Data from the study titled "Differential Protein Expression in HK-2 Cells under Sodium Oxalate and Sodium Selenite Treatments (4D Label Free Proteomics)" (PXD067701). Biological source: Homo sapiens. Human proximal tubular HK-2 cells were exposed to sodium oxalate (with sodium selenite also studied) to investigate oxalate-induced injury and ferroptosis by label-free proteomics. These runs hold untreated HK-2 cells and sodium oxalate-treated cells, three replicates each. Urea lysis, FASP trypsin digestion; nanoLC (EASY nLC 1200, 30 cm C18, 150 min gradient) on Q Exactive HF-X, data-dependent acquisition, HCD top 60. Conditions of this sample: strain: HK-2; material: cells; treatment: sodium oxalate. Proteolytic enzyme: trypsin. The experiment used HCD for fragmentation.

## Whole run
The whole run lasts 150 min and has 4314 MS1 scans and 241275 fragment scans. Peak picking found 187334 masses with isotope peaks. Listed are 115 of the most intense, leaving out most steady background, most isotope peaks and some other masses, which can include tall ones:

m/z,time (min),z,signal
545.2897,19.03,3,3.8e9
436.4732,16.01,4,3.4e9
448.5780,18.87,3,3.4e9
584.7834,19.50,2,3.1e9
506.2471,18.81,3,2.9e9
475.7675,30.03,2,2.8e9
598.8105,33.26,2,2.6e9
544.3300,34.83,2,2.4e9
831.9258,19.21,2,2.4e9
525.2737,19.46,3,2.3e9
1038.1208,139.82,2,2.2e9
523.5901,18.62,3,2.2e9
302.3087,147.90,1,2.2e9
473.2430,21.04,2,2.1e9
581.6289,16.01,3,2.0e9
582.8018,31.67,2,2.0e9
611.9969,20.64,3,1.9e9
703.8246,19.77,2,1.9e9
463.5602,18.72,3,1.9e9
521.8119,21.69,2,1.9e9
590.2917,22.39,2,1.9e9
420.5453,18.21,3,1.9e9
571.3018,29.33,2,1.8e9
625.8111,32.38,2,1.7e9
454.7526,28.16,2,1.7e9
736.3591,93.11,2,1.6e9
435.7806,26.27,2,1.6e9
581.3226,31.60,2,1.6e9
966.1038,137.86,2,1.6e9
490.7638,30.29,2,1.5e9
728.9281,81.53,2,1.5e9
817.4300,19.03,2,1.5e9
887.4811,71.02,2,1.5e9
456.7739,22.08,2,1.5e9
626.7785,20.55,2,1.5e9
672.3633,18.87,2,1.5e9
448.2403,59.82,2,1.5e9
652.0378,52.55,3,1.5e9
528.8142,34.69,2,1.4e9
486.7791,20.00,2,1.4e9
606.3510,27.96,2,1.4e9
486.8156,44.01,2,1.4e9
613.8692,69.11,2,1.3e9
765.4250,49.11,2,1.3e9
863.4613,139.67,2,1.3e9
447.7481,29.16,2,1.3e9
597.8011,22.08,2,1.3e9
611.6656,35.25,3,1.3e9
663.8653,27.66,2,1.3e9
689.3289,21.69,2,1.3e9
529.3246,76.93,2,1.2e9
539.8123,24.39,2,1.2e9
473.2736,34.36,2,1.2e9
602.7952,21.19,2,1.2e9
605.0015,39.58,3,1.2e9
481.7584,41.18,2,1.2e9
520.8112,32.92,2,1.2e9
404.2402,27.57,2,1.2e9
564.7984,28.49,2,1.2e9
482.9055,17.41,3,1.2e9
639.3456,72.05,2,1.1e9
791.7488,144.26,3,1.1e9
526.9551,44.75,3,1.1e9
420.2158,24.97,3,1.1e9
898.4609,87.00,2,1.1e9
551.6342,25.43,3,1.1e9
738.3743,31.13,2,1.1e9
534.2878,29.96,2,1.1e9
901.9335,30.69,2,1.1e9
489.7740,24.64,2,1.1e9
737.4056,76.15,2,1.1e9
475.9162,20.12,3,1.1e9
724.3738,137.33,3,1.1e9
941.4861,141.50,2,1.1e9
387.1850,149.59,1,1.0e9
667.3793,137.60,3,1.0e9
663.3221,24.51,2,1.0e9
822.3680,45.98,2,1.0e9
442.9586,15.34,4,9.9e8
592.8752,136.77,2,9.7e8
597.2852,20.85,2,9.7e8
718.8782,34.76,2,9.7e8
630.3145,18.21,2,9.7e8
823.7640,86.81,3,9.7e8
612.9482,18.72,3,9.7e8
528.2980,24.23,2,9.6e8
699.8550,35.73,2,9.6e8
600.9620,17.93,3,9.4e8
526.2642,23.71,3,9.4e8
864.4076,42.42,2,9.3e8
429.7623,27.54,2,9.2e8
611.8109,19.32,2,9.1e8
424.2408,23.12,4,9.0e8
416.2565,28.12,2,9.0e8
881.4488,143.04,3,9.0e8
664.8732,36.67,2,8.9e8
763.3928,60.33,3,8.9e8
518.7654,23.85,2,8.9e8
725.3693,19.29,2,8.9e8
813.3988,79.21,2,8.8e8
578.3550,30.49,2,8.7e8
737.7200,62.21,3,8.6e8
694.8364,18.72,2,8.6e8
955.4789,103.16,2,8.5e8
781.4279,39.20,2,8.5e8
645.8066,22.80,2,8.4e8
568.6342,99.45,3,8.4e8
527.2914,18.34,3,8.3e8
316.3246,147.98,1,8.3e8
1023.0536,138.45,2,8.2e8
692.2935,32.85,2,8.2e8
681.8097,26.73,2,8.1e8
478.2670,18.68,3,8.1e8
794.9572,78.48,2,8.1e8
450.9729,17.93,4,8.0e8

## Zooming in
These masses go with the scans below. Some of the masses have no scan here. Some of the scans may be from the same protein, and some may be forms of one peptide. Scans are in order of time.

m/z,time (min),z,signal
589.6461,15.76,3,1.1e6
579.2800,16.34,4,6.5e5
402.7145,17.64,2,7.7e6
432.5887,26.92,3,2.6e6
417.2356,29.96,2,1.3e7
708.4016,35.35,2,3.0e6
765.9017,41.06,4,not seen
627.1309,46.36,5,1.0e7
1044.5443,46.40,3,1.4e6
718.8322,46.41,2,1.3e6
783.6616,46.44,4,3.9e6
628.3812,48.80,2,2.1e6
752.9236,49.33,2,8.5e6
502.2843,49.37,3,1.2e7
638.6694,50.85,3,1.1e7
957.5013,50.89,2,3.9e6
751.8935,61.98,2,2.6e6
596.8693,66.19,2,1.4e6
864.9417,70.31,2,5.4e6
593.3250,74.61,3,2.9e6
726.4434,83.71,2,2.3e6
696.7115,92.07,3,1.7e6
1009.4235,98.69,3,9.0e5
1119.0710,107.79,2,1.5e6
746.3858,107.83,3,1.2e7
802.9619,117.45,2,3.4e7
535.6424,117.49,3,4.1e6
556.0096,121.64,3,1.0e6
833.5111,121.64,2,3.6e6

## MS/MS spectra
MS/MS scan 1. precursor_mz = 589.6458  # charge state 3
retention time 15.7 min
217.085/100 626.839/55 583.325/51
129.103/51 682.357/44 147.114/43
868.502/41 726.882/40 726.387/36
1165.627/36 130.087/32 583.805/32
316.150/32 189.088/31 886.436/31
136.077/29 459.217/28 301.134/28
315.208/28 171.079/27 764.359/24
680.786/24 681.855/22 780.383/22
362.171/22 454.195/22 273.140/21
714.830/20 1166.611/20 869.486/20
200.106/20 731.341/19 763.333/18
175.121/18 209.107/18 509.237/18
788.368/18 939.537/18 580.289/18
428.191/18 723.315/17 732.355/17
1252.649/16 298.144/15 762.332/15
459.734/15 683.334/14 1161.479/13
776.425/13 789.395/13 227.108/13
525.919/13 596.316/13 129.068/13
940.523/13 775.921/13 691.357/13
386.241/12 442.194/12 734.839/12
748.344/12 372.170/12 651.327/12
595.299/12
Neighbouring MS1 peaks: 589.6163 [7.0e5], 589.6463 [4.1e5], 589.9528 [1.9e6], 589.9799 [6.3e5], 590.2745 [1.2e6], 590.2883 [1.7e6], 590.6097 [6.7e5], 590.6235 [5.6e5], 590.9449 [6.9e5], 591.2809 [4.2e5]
Fragment ions: y1 = 147.114 | y3 = 315.208 | y4 = 386.241 | y8 = 868.502 | y9 = 939.537 | y11 = 1165.627 | y11 2+ = 583.325 | y12 = 1252.649 | y12 2+ = 626.839 | y14 2+ = 726.387 | y15 2+ = 775.921 | b2 = 217.085 | b3 = 316.150 | y1-H2O = 129.103 | y1-NH3 = 130.087 | y13-H2O 2+ = 681.855 | y13-NH3 2+ = 682.357 | b3-H2O = 298.144 | a2 = 189.088 | internal AQ = 200.106 | internal PE = 227.108 | y14 2+ isotope = 726.882 | y15 2+ isotope = 776.425
Peptide: TDVAQSPEAPKQEAPAK 99%
Protein: Ribosome-binding protein 1 (RRBP1, Q9P2E9)

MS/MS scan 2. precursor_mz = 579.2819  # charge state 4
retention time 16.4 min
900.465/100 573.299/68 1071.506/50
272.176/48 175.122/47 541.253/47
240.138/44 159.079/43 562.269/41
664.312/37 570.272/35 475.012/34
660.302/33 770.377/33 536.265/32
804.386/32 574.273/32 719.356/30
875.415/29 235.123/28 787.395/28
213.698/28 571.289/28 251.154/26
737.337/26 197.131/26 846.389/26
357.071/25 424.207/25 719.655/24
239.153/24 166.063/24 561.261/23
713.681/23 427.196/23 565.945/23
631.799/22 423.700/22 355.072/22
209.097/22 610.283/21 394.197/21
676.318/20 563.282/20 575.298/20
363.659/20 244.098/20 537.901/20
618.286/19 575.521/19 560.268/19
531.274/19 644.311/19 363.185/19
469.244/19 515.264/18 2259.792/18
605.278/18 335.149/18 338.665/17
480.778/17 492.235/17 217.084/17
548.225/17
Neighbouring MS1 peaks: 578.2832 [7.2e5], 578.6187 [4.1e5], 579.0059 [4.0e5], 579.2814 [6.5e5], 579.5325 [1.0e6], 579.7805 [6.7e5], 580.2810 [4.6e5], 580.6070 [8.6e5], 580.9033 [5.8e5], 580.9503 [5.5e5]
Fragment ions: y1 = 175.122 | y2 = 272.176 | y4 = 531.274 | y5 = 660.302 | y7 = 875.415 | y9 = 1071.506 | y9 2+ = 536.265 | y13 2+ = 770.377 | y17 3+ = 676.318 | b2 = 159.079
Peptide: SAEDDEKPDQKPVTNEC[+57.0215]VPR 90%
Protein: Isoform 4 of Synaptotagmin-like protein 2 (SYTL2, Q9HCH5-6) (or a close relative)

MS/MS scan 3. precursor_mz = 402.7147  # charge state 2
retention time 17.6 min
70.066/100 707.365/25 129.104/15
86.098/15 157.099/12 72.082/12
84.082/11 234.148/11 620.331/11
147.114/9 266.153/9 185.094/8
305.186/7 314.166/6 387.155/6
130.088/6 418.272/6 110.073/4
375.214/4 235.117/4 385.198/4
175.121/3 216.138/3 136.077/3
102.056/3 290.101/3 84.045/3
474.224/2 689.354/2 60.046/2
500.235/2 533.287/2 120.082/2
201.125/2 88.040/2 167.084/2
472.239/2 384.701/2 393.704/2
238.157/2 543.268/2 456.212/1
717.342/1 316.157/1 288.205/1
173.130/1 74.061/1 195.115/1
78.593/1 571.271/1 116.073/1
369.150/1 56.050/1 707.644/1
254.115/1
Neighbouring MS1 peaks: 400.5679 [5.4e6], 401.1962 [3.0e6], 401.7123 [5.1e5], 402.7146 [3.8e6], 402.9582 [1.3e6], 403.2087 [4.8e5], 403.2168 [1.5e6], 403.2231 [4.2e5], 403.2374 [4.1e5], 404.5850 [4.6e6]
Fragment ions: y1 = 147.114 | y2 = 234.148 | y3 = 305.186 | y4 = 418.272 | y5 = 533.287 | y6 = 620.331 | y7 = 707.365 | b2 = 185.094 | b4 = 387.155 | b5 = 500.235 | b6 = 571.271 | y1-H2O = 129.104 | y1-NH3 = 130.088 | y2-H2O = 216.138 | y4-NH3 2+ = 201.125 | y7-H2O = 689.354 | b2-H2O = 167.084 | b3-H2O = 254.115 | b4-H2O = 369.150 | a2 = 157.099 | p-H2O 2+ = 393.704 | internal SSD = 290.101 | immonium S = 60.046 | immonium P = 70.066 | immonium K-NH3 = 84.082 | immonium L/I = 86.098 | immonium D = 88.040
Peptide: PSSDLASK 99%
Protein: Ribosome-binding protein 1 (RRBP1, Q9P2E9)

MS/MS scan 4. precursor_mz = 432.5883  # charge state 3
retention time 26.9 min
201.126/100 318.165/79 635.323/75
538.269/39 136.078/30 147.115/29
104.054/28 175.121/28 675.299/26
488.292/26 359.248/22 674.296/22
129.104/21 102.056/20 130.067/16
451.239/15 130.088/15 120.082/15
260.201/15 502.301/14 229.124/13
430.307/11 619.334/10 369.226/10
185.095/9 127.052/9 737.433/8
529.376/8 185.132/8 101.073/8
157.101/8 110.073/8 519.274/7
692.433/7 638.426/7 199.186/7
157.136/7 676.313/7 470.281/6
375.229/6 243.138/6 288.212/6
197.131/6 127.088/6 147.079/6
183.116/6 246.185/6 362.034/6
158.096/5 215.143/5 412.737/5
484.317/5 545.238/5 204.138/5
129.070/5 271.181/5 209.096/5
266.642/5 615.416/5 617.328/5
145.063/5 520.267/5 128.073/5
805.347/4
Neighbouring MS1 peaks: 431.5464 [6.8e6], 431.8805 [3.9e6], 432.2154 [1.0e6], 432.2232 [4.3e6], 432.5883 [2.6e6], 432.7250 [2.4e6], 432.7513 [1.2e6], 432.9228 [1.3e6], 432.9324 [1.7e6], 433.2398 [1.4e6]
Fragment ions: y1 = 147.115 | y2 = 246.185 | y7 = 737.433 | y7 2+ = 369.226 | y8 2+ = 412.737 | y1-H2O = 129.104 | y1-NH3 = 130.088 | y4-NH3 2+ = 215.143 | a2 = 147.079 | immonium H = 110.073
Peptide: SSLLASPGHISVK 50%
Protein: Extended synaptotagmin-2 (ESYT2, A0FGR8), if the peptide is right

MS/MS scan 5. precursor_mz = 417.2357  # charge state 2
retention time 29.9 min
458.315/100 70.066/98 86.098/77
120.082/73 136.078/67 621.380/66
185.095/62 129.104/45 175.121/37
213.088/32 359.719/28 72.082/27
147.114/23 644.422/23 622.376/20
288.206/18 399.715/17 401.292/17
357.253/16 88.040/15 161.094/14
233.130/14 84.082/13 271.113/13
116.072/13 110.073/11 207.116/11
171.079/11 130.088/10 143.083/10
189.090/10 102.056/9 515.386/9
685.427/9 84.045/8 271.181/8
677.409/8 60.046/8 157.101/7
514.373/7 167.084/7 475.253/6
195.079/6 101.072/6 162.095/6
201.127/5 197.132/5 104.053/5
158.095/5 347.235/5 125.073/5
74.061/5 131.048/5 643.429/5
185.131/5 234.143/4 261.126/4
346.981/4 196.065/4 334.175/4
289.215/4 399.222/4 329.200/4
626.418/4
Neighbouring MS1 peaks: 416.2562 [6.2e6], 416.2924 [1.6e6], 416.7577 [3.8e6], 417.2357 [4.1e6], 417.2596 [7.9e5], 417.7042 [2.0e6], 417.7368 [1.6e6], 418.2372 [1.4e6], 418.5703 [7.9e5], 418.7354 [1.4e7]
Fragment ions: y1 = 175.121 | y2 = 288.206 | y3 = 401.292 | y4 = 458.315 | y5 = 621.380 | y6 2+ = 359.719 | b2 = 213.088 | y1-NH3 = 158.095 | y2-NH3 = 271.181 | b2-H2O = 195.079 | a1 = 88.040 | a2 = 185.095 | internal PY-CO = 233.130 | internal PY = 261.126 | immonium P = 70.066 | immonium L/I = 86.098 | immonium Y = 136.078
Peptide: DPYGIIR 99%
Protein: Extended synaptotagmin-2 (ESYT2, A0FGR8)

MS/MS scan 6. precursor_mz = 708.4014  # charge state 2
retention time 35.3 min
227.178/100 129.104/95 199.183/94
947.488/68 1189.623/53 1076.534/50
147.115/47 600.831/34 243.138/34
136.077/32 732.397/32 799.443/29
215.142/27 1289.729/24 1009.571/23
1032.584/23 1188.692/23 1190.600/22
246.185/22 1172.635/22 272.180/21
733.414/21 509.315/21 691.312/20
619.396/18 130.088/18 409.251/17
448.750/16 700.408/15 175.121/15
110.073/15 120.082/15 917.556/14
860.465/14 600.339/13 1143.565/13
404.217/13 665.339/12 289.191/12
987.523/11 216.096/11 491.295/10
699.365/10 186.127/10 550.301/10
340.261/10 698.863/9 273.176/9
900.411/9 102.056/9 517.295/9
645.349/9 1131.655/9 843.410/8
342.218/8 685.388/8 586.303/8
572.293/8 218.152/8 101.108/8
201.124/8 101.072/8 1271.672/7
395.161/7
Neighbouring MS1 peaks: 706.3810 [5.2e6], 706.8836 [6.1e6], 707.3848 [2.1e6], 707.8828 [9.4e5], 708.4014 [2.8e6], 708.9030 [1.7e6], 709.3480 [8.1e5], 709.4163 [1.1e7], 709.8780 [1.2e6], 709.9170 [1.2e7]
Fragment ions: y1 = 147.115 | y2 = 218.152 | y3 = 289.191 | y4 = 404.217 | y5 = 517.295 | y7 = 732.397 | y8 = 860.465 | y9 = 947.488 | y10 = 1076.534 | y11 = 1189.623 | b2 = 227.178 | b3 = 340.261 | y1-H2O = 129.104 | y1-NH3 = 130.088 | y2-NH3 = 201.124 | y11-H2O 2+ = 586.303 | a2 = 199.183 | immonium Q = 101.072 | immonium K = 101.108 | immonium E = 102.056
Peptide: LLLESQSQLDAAK 99%
Protein: Ribosome-binding protein 1 (RRBP1, Q9P2E9)

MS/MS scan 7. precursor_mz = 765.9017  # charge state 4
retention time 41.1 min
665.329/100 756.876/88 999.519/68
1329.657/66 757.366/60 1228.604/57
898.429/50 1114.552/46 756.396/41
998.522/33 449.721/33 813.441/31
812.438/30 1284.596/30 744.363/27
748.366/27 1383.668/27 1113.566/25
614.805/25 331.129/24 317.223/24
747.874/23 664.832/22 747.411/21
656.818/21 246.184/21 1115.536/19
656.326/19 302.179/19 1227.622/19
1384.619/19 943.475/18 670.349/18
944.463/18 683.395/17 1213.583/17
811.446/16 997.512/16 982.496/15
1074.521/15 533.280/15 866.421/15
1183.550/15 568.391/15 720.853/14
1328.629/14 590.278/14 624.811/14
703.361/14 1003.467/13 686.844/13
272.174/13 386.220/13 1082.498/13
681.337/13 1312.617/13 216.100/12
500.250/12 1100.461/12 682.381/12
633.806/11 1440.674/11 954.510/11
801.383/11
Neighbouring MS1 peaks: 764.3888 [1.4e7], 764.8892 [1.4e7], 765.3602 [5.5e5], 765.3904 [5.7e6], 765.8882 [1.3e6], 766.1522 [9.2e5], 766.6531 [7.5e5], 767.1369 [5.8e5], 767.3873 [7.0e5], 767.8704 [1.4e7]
Fragment ions: y6 = 744.363 | y7 = 801.383 | y8 = 898.429 | y8 2+ = 449.721 | y9 2+ = 500.250 | y13 = 1440.674 | y13 2+ = 720.853 | b5 = 590.278 | b6 = 703.361 | b7 = 866.421 | b11 2+ = 633.806 | b22 2+ = 1227.622 | b11-H2O 2+ = 624.811 | b12-H2O 2+ = 681.337
Peptide: LSDHHIYLEGTLLKPNMVTPGHAC[+57.0215]TQK 90%
Protein: Fructose-bisphosphate aldolase A (ALDOA, P04075)

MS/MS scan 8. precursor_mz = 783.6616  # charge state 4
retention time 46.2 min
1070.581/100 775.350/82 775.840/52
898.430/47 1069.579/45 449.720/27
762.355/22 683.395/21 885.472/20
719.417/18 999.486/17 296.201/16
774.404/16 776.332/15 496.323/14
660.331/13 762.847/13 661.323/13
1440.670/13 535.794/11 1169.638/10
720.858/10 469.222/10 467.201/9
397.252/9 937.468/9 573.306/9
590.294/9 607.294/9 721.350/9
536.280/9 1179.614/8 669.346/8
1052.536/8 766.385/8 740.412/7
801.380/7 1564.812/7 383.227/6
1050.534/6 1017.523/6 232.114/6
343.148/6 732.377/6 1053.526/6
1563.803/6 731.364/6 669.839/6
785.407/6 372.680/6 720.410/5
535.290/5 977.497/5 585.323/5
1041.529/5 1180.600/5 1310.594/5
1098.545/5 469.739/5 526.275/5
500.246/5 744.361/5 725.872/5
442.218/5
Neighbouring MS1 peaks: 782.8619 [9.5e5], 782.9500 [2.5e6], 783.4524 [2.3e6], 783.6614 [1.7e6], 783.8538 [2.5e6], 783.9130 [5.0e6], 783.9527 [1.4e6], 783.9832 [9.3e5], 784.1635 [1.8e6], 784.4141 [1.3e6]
Against scan 7, this peptide measures about 71.04 Da heavier. Shared peaks include scan 7's y6, y7, y8, y8 2+, y9 2+, y13 and y13 2+. Shifted by that mass: scan 7's b5 to 661.323 (b6 here), b6 to 774.404 (b7 here), b7 to 937.468 (b8 here).
Fragment ions: y5 = 607.294 | y6 = 744.361 | y6 2+ = 372.680 | y7 = 801.380 | y8 = 898.430 | y8 2+ = 449.720 | y9 = 999.486 | y9 2+ = 500.246 | y10 = 1098.545 | y13 = 1440.670 | y13 2+ = 720.858 | y19 2+ = 1041.529 | y20 3+ = 732.377 | y21 2+ = 1179.614 | b6 = 661.323 | b7 = 774.404 | b8 = 937.468 | b8 2+ = 469.222 | b9 = 1050.534 | b10 2+ = 590.294 | b12 2+ = 669.346 | b13 2+ = 725.872 | b14 = 1563.803 | b18 2+ = 1017.523 | b12-H2O 2+ = 660.331 | internal PNM = 343.148 | internal PNMV = 442.218 | b14 isotope = 1564.812
Peptide: ALSDHHIYLEGTLLKPNMVTPGHAC[+57.0215]TQK 90%
Protein: Fructose-bisphosphate aldolase A (ALDOA, P04075)

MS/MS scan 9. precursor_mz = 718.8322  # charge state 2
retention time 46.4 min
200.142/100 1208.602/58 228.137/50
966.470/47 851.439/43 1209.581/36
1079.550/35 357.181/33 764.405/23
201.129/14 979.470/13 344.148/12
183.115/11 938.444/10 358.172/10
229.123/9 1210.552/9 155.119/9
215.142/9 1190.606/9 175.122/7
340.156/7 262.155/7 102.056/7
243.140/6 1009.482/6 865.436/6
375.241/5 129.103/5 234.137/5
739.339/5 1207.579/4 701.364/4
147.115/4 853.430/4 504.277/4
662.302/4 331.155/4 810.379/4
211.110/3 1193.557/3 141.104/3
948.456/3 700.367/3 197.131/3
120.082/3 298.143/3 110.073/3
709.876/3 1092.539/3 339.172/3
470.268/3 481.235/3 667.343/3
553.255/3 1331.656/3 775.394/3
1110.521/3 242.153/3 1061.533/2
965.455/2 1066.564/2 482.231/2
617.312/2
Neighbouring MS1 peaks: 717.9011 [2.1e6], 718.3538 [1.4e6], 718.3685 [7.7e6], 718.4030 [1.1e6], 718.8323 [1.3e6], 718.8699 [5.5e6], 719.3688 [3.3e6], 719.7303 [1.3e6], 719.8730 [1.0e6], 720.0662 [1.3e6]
Fragment ions: y1 = 175.122 | y3 = 482.231 | y4 = 553.255 | y5 = 739.339 | y6 = 810.379 | y8 = 938.444 | y9 = 1009.482 | y10 = 1110.521 | y11 = 1207.579 | immonium F = 120.082
Peptide: GGDPTAGAAWAC[+57.0215]FR 80%
Protein: Iron-sulfur cluster assembly factor IBA57, mitochondrial (IBA57, Q5T440), if the peptide is right

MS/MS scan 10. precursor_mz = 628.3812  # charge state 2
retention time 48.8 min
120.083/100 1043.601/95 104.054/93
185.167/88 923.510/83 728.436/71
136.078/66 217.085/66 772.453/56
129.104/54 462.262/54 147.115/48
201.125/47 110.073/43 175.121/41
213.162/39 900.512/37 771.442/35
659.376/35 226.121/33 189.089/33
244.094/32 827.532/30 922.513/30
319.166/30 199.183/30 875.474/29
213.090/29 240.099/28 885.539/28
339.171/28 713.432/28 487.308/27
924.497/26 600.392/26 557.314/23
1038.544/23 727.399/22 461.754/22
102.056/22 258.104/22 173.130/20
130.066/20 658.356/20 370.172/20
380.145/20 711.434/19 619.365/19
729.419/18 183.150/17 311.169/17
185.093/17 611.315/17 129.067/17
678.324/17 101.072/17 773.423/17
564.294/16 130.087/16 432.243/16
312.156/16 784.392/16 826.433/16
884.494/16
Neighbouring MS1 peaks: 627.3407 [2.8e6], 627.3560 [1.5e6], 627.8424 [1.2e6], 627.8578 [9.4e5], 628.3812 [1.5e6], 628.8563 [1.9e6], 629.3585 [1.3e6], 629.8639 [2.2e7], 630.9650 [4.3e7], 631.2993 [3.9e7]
Fragment ions: y1 = 175.121 | y4 = 487.308 | y5 = 600.392 | y7 = 827.532 | y9 = 1043.601 | b2 = 213.162 | y6-NH3 = 711.434 | a2 = 185.167 | immonium Q = 101.072 | immonium E = 102.056
Peptide: LVSEVQIAQLR 85%
Protein: Extended synaptotagmin-2 (ESYT2, A0FGR8)

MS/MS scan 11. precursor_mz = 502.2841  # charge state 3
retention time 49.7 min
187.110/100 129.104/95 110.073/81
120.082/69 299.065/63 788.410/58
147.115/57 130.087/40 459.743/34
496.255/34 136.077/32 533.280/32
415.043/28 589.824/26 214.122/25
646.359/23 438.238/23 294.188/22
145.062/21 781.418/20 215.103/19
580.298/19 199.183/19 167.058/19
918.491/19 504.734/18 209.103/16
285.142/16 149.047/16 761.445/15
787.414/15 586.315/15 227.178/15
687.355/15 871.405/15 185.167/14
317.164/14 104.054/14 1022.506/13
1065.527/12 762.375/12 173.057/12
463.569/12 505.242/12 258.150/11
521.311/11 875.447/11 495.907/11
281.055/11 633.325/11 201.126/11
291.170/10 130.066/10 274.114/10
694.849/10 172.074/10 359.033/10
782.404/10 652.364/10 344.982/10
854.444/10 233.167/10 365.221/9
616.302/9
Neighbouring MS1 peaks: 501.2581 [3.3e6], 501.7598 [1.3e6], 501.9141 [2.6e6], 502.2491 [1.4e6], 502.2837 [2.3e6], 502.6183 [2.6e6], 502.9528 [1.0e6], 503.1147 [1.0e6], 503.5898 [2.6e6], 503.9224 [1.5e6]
Fragment ions: y1 = 147.115 | y3 = 438.238 | y5 = 652.364 | y6 = 781.418 | y7 = 918.491 | y7 2+ = 459.743 | y8 = 1065.527 | y8 2+ = 533.280 | y9 2+ = 589.824 | y10 2+ = 646.359 | b3 = 214.122 | y1-H2O = 129.104 | y1-NH3 = 130.087 | y2-NH3 = 258.150 | immonium H = 110.073 | immonium F = 120.082 | immonium Y = 136.077
Peptide: GGVILFHETLYQK 99%
Protein: Fructose-bisphosphate aldolase A (ALDOA, P04075) (or a close relative)

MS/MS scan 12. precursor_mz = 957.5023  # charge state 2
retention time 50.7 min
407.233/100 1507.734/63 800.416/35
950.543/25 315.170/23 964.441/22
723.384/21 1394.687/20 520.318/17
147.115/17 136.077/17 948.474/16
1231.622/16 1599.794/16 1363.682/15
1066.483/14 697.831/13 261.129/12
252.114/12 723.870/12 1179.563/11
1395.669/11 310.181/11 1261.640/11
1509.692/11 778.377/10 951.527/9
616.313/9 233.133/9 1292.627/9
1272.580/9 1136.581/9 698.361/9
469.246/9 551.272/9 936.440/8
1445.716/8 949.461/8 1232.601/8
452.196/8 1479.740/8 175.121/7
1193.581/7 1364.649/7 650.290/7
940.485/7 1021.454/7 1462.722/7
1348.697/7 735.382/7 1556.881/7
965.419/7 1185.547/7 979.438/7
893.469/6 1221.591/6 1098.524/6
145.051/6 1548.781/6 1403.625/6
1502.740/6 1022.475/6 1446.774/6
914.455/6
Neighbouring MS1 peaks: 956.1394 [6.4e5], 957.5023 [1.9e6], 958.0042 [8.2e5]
Fragment ions: y1 = 147.115 | y2 = 310.181 | y3 = 407.233 | y4 = 520.318 | y8 = 950.543 | y10 = 1136.581 | y12 = 1348.697 | y13 = 1445.716 | y13 2+ = 723.384 | y14 = 1502.740 | y15 = 1599.794 | y15 2+ = 800.416 | b3 = 315.170 | b5 = 469.246 | b8 = 778.377 | b10 = 964.441 | b11 = 1021.454 | b13 = 1231.622 | b13 2+ = 616.313 | b14 = 1394.687 | b14 2+ = 697.831 | b15 = 1507.734 | p-H2O 2+ = 948.474 | immonium Y = 136.077
Peptide: KGEPGPPDADGPLYLPYK 99%
Protein: Ribosome-binding protein 1 (RRBP1, Q9P2E9)

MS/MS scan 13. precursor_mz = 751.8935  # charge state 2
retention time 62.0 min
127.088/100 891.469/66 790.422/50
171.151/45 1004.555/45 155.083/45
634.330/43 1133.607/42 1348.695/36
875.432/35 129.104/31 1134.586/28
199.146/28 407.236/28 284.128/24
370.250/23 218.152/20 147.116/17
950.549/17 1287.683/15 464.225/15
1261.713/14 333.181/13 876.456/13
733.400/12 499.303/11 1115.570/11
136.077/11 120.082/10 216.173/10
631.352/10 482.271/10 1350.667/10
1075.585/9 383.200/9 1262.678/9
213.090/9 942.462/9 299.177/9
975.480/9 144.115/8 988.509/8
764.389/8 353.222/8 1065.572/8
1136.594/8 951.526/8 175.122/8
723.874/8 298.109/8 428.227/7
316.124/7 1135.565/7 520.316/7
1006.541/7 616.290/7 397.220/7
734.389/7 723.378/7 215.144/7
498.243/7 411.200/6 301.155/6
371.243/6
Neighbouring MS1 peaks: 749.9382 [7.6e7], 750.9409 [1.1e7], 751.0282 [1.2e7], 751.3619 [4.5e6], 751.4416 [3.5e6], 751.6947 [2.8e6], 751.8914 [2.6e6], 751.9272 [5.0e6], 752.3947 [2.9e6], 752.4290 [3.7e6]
Relative to scan 12, this peptide measures about 411.22 Da lighter. The peaks in common include that scan's y1, y3, y4, y8, y10, y12 and y13 2+.
Fragment ions: y1 = 147.116 | y3 = 407.236 | y4 = 520.316 | y8 = 950.549 | y9 = 1065.572 | y10 = 1136.594 | y12 = 1348.695 | y13 2+ = 723.378 | b2 = 155.083 | y1-H2O = 129.104 | a2 = 127.088 | internal PDA = 284.128 | internal DGPL = 383.200 | immonium Y = 136.077 | y13 2+ isotope = 723.874
Peptide: GPPDADGPLYLPYK 99%
Protein: Ribosome-binding protein 1 (RRBP1, Q9P2E9)

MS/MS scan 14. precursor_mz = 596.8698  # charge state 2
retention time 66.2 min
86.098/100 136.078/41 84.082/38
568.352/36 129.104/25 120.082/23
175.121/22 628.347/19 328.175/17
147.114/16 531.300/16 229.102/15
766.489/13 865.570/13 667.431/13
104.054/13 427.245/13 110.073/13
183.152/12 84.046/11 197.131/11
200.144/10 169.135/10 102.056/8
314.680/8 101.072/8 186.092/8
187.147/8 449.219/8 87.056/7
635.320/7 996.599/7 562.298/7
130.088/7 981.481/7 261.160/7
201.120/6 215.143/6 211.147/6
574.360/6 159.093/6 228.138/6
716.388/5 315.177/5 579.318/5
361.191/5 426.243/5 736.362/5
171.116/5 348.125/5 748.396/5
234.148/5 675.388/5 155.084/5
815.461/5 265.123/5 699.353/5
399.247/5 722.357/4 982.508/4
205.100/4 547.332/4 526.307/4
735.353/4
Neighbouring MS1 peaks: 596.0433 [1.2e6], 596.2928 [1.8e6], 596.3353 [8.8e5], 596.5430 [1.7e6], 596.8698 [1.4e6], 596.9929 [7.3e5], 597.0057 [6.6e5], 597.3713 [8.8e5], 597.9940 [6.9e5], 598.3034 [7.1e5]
Fragment ions: y1 = 147.114 | y6 = 568.352 | y8 = 766.489 | y9 = 865.570 | y10 = 996.599 | y11 2+ = 547.332 | b2 = 197.131 | b3 = 328.175 | b4 = 427.245 | b5 = 526.307 | y1-H2O = 129.104 | y1-NH3 = 130.088 | y2-H2O = 200.144 | a2 = 169.135 | a4 = 399.247 | internal VGA = 228.138 | immonium K-NH3 = 84.082 | immonium M = 104.054
Peptide: VPMVVVPPVGAK 99%
Protein: Ribosome-binding protein 1 (RRBP1, Q9P2E9)

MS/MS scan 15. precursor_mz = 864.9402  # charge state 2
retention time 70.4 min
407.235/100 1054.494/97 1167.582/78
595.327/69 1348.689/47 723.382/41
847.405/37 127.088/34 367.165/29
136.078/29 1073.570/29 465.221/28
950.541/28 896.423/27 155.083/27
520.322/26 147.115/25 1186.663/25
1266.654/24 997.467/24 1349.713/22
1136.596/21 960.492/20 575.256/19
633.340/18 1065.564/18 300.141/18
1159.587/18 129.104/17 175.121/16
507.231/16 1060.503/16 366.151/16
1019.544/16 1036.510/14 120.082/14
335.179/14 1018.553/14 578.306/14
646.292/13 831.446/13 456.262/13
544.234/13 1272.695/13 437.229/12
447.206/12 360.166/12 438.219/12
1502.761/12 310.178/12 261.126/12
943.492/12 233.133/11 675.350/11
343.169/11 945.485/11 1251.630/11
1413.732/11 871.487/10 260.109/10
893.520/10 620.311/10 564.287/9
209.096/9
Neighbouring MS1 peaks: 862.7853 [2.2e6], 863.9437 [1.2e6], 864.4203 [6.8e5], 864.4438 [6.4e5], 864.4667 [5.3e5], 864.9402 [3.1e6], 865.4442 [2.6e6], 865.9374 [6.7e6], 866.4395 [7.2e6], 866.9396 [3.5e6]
Compared with scan 12, the neutral mass is about 185.12 Da lighter. The peaks in common include that scan's y2, y3, y4, y8, y10, y12, y13 2+ and y14.
Fragment ions: y1 = 147.115 | y2 = 310.178 | y3 = 407.235 | y4 = 520.322 | y7 = 893.520 | y8 = 950.541 | y9 = 1065.564 | y10 = 1136.596 | y11 = 1251.630 | y12 = 1348.689 | y13 2+ = 723.382 | y14 = 1502.761 | y1-H2O = 129.104 | b2-H2O = 209.096 | b6-H2O = 575.256 | b7-H2O = 646.292 | internal GPPD = 367.165 | immonium Y = 136.078
Peptide: EPGPPDADGPLYLPYK 99%
Protein: Ribosome-binding protein 1 (RRBP1, Q9P2E9)

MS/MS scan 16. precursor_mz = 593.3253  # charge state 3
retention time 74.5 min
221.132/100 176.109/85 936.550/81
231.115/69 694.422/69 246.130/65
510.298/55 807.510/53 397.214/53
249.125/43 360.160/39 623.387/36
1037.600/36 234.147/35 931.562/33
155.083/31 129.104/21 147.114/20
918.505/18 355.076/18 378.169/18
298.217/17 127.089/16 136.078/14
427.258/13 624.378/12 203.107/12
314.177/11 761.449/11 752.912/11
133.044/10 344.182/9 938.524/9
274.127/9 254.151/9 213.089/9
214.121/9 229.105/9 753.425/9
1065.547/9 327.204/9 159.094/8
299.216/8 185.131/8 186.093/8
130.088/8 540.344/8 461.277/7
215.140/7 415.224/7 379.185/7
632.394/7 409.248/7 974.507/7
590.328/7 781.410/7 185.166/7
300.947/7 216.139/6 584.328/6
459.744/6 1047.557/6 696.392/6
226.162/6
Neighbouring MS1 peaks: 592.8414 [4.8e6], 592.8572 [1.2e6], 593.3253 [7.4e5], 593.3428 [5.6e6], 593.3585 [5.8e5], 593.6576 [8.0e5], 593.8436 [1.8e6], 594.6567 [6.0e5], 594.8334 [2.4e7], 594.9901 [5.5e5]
Fragment ions: y1 = 147.114 | y6 = 781.410 | y7 2+ = 459.744 | y8 = 1065.547 | y13 2+ = 752.912 | b2 = 274.127 | y1-H2O = 129.104 | y1-NH3 = 130.088 | y8-H2O = 1047.557 | a1 = 133.044 | a2 = 246.130 | immonium Y = 136.078
Peptide: C[+57.0215]IGGVILFHETLYQK 45%
Protein: Fructose-bisphosphate aldolase A (ALDOA, P04075), if the peptide is right

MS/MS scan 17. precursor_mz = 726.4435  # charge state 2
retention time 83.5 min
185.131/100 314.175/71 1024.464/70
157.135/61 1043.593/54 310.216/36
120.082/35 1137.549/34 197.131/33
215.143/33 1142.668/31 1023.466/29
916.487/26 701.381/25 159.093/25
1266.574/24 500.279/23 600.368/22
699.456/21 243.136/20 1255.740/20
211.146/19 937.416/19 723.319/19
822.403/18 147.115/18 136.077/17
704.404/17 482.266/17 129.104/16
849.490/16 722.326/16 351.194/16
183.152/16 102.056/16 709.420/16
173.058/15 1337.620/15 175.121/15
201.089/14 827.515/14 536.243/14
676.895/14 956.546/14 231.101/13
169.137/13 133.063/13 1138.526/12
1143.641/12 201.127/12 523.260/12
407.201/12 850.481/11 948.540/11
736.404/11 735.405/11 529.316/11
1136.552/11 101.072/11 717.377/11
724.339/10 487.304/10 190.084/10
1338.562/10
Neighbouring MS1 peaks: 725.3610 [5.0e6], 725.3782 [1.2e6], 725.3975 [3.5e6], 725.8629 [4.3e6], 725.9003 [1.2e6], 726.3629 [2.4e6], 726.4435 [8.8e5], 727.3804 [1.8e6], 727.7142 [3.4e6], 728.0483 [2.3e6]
Against scan 10, the neutral mass is about 196.12 Da heavier. Shared peaks include that scan's y1, y4, y7 and y9.
Fragment ions: y1 = 175.121 | y4 = 487.304 | y7 = 827.515 | y8 = 956.546 | y9 = 1043.593 | y10 = 1142.668 | y11 = 1255.740 | y12 2+ = 676.895 | b2 = 197.131 | b3 = 310.216 | b9-NH3 = 948.540 | a2 = 169.137 | immonium Q = 101.072 | immonium E = 102.056
Peptide: VPLVSEVQIAQLR 98%
Protein: Extended synaptotagmin-2 (ESYT2, A0FGR8)

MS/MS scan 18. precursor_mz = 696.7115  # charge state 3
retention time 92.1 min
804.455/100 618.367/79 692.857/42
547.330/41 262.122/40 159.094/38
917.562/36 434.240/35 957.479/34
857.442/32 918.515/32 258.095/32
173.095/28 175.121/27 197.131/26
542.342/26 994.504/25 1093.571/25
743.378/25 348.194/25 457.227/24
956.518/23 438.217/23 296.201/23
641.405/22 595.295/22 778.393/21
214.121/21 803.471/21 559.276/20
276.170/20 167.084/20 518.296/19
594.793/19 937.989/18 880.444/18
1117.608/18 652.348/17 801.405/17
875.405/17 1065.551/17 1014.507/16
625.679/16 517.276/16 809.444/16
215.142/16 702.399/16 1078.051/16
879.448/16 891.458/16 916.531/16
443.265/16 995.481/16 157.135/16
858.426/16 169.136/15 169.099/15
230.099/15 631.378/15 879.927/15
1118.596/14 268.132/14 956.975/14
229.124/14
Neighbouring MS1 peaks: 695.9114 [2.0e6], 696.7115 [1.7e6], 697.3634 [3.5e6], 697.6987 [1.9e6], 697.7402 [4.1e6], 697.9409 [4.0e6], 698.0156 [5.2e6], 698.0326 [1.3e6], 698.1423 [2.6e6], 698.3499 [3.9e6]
Fragment ions: y8 = 1065.551 | y14 2+ = 809.444 | y16 2+ = 937.989 | b2 = 214.121
Peptide: VNPC[+57.0215]IGGVILFHETLYQK 45%
Protein: Fructose-bisphosphate aldolase A (ALDOA, P04075), if the peptide is right

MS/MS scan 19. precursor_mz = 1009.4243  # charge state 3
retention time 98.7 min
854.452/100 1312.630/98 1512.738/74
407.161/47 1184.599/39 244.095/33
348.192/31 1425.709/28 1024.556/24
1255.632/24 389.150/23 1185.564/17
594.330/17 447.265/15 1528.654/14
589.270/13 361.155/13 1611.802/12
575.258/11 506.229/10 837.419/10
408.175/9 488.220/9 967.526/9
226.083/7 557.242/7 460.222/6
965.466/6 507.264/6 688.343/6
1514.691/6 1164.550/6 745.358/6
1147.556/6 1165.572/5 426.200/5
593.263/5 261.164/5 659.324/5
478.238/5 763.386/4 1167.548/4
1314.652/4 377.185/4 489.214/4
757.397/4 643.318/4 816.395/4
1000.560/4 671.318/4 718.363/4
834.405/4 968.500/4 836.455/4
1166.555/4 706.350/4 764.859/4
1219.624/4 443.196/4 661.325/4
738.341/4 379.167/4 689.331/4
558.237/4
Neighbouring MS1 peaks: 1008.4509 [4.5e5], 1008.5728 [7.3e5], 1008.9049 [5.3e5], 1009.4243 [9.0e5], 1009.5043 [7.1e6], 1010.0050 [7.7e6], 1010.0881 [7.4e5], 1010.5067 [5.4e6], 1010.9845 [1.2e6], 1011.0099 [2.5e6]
Fragment ions: y6 = 738.341 | y13 = 1528.654
Peptide: GC[+57.0215]QDFGWDPC[+57.0215]FQPDGYEQTYAEMPK 60%
Protein: Inosine triphosphate pyrophosphatase (ITPA, Q9BY32), if the peptide is right

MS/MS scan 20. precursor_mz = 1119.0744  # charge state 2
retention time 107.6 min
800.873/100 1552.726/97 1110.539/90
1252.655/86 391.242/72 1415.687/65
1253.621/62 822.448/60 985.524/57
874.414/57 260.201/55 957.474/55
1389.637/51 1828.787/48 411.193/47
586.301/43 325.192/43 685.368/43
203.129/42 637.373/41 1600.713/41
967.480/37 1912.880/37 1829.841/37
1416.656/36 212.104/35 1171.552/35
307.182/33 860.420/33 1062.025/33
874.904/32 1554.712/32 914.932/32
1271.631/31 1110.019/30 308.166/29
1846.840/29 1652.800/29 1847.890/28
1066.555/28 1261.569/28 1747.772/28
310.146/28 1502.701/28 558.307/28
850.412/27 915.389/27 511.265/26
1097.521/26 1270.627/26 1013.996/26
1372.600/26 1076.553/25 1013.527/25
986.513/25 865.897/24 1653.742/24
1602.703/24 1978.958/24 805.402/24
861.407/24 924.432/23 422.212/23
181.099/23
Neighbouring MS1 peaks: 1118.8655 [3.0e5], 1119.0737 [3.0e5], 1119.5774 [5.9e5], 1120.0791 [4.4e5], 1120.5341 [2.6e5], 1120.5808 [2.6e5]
Fragment ions: y2 = 260.201 | y3 = 391.242 | y5 = 637.373 | y8 = 967.480 | y9 = 1066.555 | y12 = 1415.687 | y13 = 1552.726 | y18 2+ = 1013.527 | y19 2+ = 1062.025 | b2 = 212.104 | b3 = 325.192 | b6 = 586.301 | b7 = 685.368 | b11 = 1171.552 | b12 = 1270.627 | b15 = 1600.713 | b15 2+ = 800.873 | b16 2+ = 874.414 | b17 = 1846.840 | b3-H2O = 307.182 | b3-NH3 = 308.166 | b8-NH3 = 805.402 | b16-NH3 2+ = 865.897 | b17-NH3 = 1829.841 | b17-H2O 2+ = 914.932 | a6 = 558.307 | p-NH3 2+ = 1110.539 | b12 isotope = 1271.631
Peptide: NPLGGFVHYGEVTNDFVMLK 99%
Protein: Large ribosomal subunit protein uL3 (RPL3, P39023)

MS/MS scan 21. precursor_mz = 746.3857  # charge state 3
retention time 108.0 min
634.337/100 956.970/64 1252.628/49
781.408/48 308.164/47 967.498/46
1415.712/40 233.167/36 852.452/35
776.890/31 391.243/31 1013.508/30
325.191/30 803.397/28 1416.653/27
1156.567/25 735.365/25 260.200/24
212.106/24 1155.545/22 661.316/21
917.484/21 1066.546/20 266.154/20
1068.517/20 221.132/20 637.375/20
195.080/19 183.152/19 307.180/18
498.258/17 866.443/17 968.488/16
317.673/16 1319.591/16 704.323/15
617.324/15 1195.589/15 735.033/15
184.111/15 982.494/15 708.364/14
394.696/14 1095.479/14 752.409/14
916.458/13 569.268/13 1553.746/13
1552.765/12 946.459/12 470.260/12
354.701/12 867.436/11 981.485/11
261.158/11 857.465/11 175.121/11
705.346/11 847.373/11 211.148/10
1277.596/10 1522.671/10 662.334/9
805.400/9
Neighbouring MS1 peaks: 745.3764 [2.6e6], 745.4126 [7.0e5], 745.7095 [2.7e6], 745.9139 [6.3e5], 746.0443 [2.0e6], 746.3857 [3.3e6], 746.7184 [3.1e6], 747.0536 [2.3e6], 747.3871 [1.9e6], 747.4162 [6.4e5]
The same neutral mass as scan 20, at another charge and at about the same time. Recurring here: scan 20's b3, y2, y3, y5, y8, y9, y12 and y18 2+.
Fragment ions: y2 = 260.200 | y3 = 391.243 | y5 = 637.375 | y6 = 752.409 | y7 = 866.443 | y8 = 967.498 | y9 = 1066.546 | y10 = 1195.589 | y11 = 1252.628 | y12 = 1415.712 | y12 2+ = 708.364 | y13 = 1552.765 | y13 2+ = 776.890 | y17 2+ = 956.970 | y18 2+ = 1013.508 | b2 = 212.106 | b3 = 325.191 | y6-NH3 = 735.365 | b2-NH3 = 195.080 | b3-H2O = 307.180 | b3-NH3 = 308.164 | b6-NH3 = 569.268 | b8-NH3 = 805.400 | b9-NH3 = 968.488 | a2 = 184.111 | internal PL-CO = 183.152 | internal PL = 211.148
Peptide: NPLGGFVHYGEVTNDFVMLK 99%
Protein: Large ribosomal subunit protein uL3 (RPL3, P39023)

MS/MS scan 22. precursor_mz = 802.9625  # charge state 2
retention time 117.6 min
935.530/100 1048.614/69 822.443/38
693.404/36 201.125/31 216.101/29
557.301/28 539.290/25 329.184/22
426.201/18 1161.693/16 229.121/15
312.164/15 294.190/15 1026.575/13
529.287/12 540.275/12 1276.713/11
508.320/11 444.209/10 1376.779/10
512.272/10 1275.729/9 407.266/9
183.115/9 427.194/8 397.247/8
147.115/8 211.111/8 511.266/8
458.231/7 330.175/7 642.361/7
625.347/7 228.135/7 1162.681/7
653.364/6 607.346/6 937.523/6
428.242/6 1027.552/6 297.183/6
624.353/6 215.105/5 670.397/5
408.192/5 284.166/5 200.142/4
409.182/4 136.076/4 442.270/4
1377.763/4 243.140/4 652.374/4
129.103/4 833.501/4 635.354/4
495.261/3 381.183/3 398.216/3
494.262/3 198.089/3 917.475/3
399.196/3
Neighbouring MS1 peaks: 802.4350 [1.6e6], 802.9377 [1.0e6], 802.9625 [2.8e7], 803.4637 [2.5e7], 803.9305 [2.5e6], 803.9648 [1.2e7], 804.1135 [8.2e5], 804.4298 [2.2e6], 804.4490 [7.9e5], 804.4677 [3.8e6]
Fragment ions: y1 = 147.115 | y8 = 935.530 | y9 = 1048.614 | y10 = 1161.693 | y11 = 1276.713 | y12 = 1377.763 | b2 = 228.135 | b3 = 329.184 | b4 = 444.209 | b5 = 557.301 | y1-H2O = 129.103 | b2-NH3 = 211.111 | b4-H2O = 426.201 | b5-H2O = 539.290 | b5-NH3 = 540.275 | b6-H2O = 652.374 | b6-NH3 = 653.364 | b9-H2O = 937.523 | a2 = 200.142 | internal NT-H2O = 198.089 | internal DL-CO = 201.125 | internal NT = 216.101 | internal DL = 229.121 | immonium Y = 136.076
Peptide: INTDLLPTSYQLVK 90%
Protein: Dermatan-sulfate epimerase-like protein (DSEL, Q8IZU8)

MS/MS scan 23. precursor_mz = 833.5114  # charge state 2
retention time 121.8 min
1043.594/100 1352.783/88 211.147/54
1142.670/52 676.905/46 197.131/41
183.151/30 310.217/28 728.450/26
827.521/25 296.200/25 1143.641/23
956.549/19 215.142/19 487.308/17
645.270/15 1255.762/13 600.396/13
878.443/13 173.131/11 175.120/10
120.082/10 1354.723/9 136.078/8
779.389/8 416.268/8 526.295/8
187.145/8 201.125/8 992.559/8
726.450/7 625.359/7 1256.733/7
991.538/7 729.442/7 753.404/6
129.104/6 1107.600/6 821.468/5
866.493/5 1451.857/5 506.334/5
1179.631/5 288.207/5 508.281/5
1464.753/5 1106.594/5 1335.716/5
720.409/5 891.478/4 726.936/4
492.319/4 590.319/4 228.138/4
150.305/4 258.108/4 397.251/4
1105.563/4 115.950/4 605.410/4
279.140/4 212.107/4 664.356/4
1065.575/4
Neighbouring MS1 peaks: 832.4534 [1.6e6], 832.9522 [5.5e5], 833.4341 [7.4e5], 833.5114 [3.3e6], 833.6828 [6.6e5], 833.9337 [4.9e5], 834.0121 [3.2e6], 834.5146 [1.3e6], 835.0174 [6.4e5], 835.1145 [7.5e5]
Compared with scan 17, this peptide measures about 214.14 Da heavier. Recurring here: scan 17's y1, y4, y7, y8, y9, y10, y11 and y12 2+.
Fragment ions: y1 = 175.120 | y2 = 288.207 | y3 = 416.268 | y4 = 487.308 | y5 = 600.396 | y6 = 728.450 | y7 = 827.521 | y8 = 956.549 | y9 = 1043.594 | y10 = 1142.670 | y11 = 1255.762 | y12 = 1352.783 | y12 2+ = 676.905 | y13 = 1451.857 | y13 2+ = 726.450 | b2 = 215.142 | b2-H2O = 197.131 | b3-H2O = 296.200 | b5-H2O = 506.334 | b6-H2O = 605.410 | a2 = 187.145 | internal TV-CO = 173.131 | internal PL-CO = 183.151 | internal TV = 201.125 | internal PL = 211.147 | internal VQ = 228.138 | internal VPL = 310.217 | internal PLVS = 397.251 | internal PLVSE = 526.295 | internal PLVSEV = 625.359
Peptide: ITVPLVSEVQIAQLR 99%
Protein: Extended synaptotagmin-2 (ESYT2, A0FGR8)

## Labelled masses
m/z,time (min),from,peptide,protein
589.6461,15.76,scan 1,TDVAQSPEAPKQEAPAK,RRBP1
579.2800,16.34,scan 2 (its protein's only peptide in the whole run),SAEDDEKPDQKPVTNEC[+57.0215]VPR,SYTL2 (or a close relative) (rests on one peptide)
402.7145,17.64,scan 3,PSSDLASK,RRBP1
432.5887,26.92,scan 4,SSLLASPGHISVK (only a guess),"ESYT2, if the peptide is right"
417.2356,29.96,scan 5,DPYGIIR,ESYT2
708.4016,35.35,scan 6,LLLESQSQLDAAK,RRBP1
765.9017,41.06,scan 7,LSDHHIYLEGTLLKPNMVTPGHAC[+57.0215]TQK,ALDOA
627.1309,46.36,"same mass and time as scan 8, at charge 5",ALSDHHIYLEGTLLKPNMVTPGHAC[+57.0215]TQK,ALDOA
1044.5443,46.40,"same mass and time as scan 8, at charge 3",ALSDHHIYLEGTLLKPNMVTPGHAC[+57.0215]TQK,ALDOA
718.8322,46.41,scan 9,GGDPTAGAAWAC[+57.0215]FR (uncertain),"IBA57, if the peptide is right"
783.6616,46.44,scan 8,ALSDHHIYLEGTLLKPNMVTPGHAC[+57.0215]TQK,ALDOA
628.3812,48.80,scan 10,LVSEVQIAQLR,ESYT2
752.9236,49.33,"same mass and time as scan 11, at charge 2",GGVILFHETLYQK,ALDOA (or a close relative)
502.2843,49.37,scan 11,GGVILFHETLYQK,ALDOA (or a close relative)
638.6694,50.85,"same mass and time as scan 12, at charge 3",KGEPGPPDADGPLYLPYK,RRBP1
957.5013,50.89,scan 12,KGEPGPPDADGPLYLPYK,RRBP1
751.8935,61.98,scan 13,GPPDADGPLYLPYK,RRBP1
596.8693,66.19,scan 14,VPMVVVPPVGAK,RRBP1
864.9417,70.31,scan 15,EPGPPDADGPLYLPYK,RRBP1
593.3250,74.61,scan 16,C[+57.0215]IGGVILFHETLYQK (only a guess),"ALDOA, if the peptide is right"
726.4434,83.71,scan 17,VPLVSEVQIAQLR,ESYT2
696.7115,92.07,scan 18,VNPC[+57.0215]IGGVILFHETLYQK (only a guess),"ALDOA, if the peptide is right"
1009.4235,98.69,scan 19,GC[+57.0215]QDFGWDPC[+57.0215]FQPDGYEQTYAEMPK (uncertain),"ITPA, if the peptide is right"
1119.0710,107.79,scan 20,NPLGGFVHYGEVTNDFVMLK,RPL3
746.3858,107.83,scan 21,NPLGGFVHYGEVTNDFVMLK,RPL3
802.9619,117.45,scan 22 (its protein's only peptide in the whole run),INTDLLPTSYQLVK,DSEL (rests on one peptide)
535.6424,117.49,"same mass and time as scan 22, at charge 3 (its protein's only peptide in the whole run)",INTDLLPTSYQLVK,DSEL (rests on one peptide)
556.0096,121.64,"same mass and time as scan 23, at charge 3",ITVPLVSEVQIAQLR,ESYT2
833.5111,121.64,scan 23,ITVPLVSEVQIAQLR,ESYT2

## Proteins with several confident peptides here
- Scans 1, 3, 6, 12, 13, 14 and 15: 7 peptides of Ribosome-binding protein 1 (RRBP1, Q9P2E9). These scans cover residues 177-188, 610-626, 634-651, 1106-1113 and 1229-1241 of its 1410 residues.
- Scans 5, 10, 17 and 23: 4 peptides of Extended synaptotagmin-2 (ESYT2, A0FGR8). These scans cover residues 365-379 and 413-419 of its 921 residues. Scan 4 may belong here too.
- Scans 7, 8 and 11: 3 peptides of Fructose-bisphosphate aldolase A (ALDOA, P04075). These scans cover residues 75-87 and 216-243 of its 364 residues. 1 of the peptides could also come from a close relative. Scans 16 and 18 may belong here too.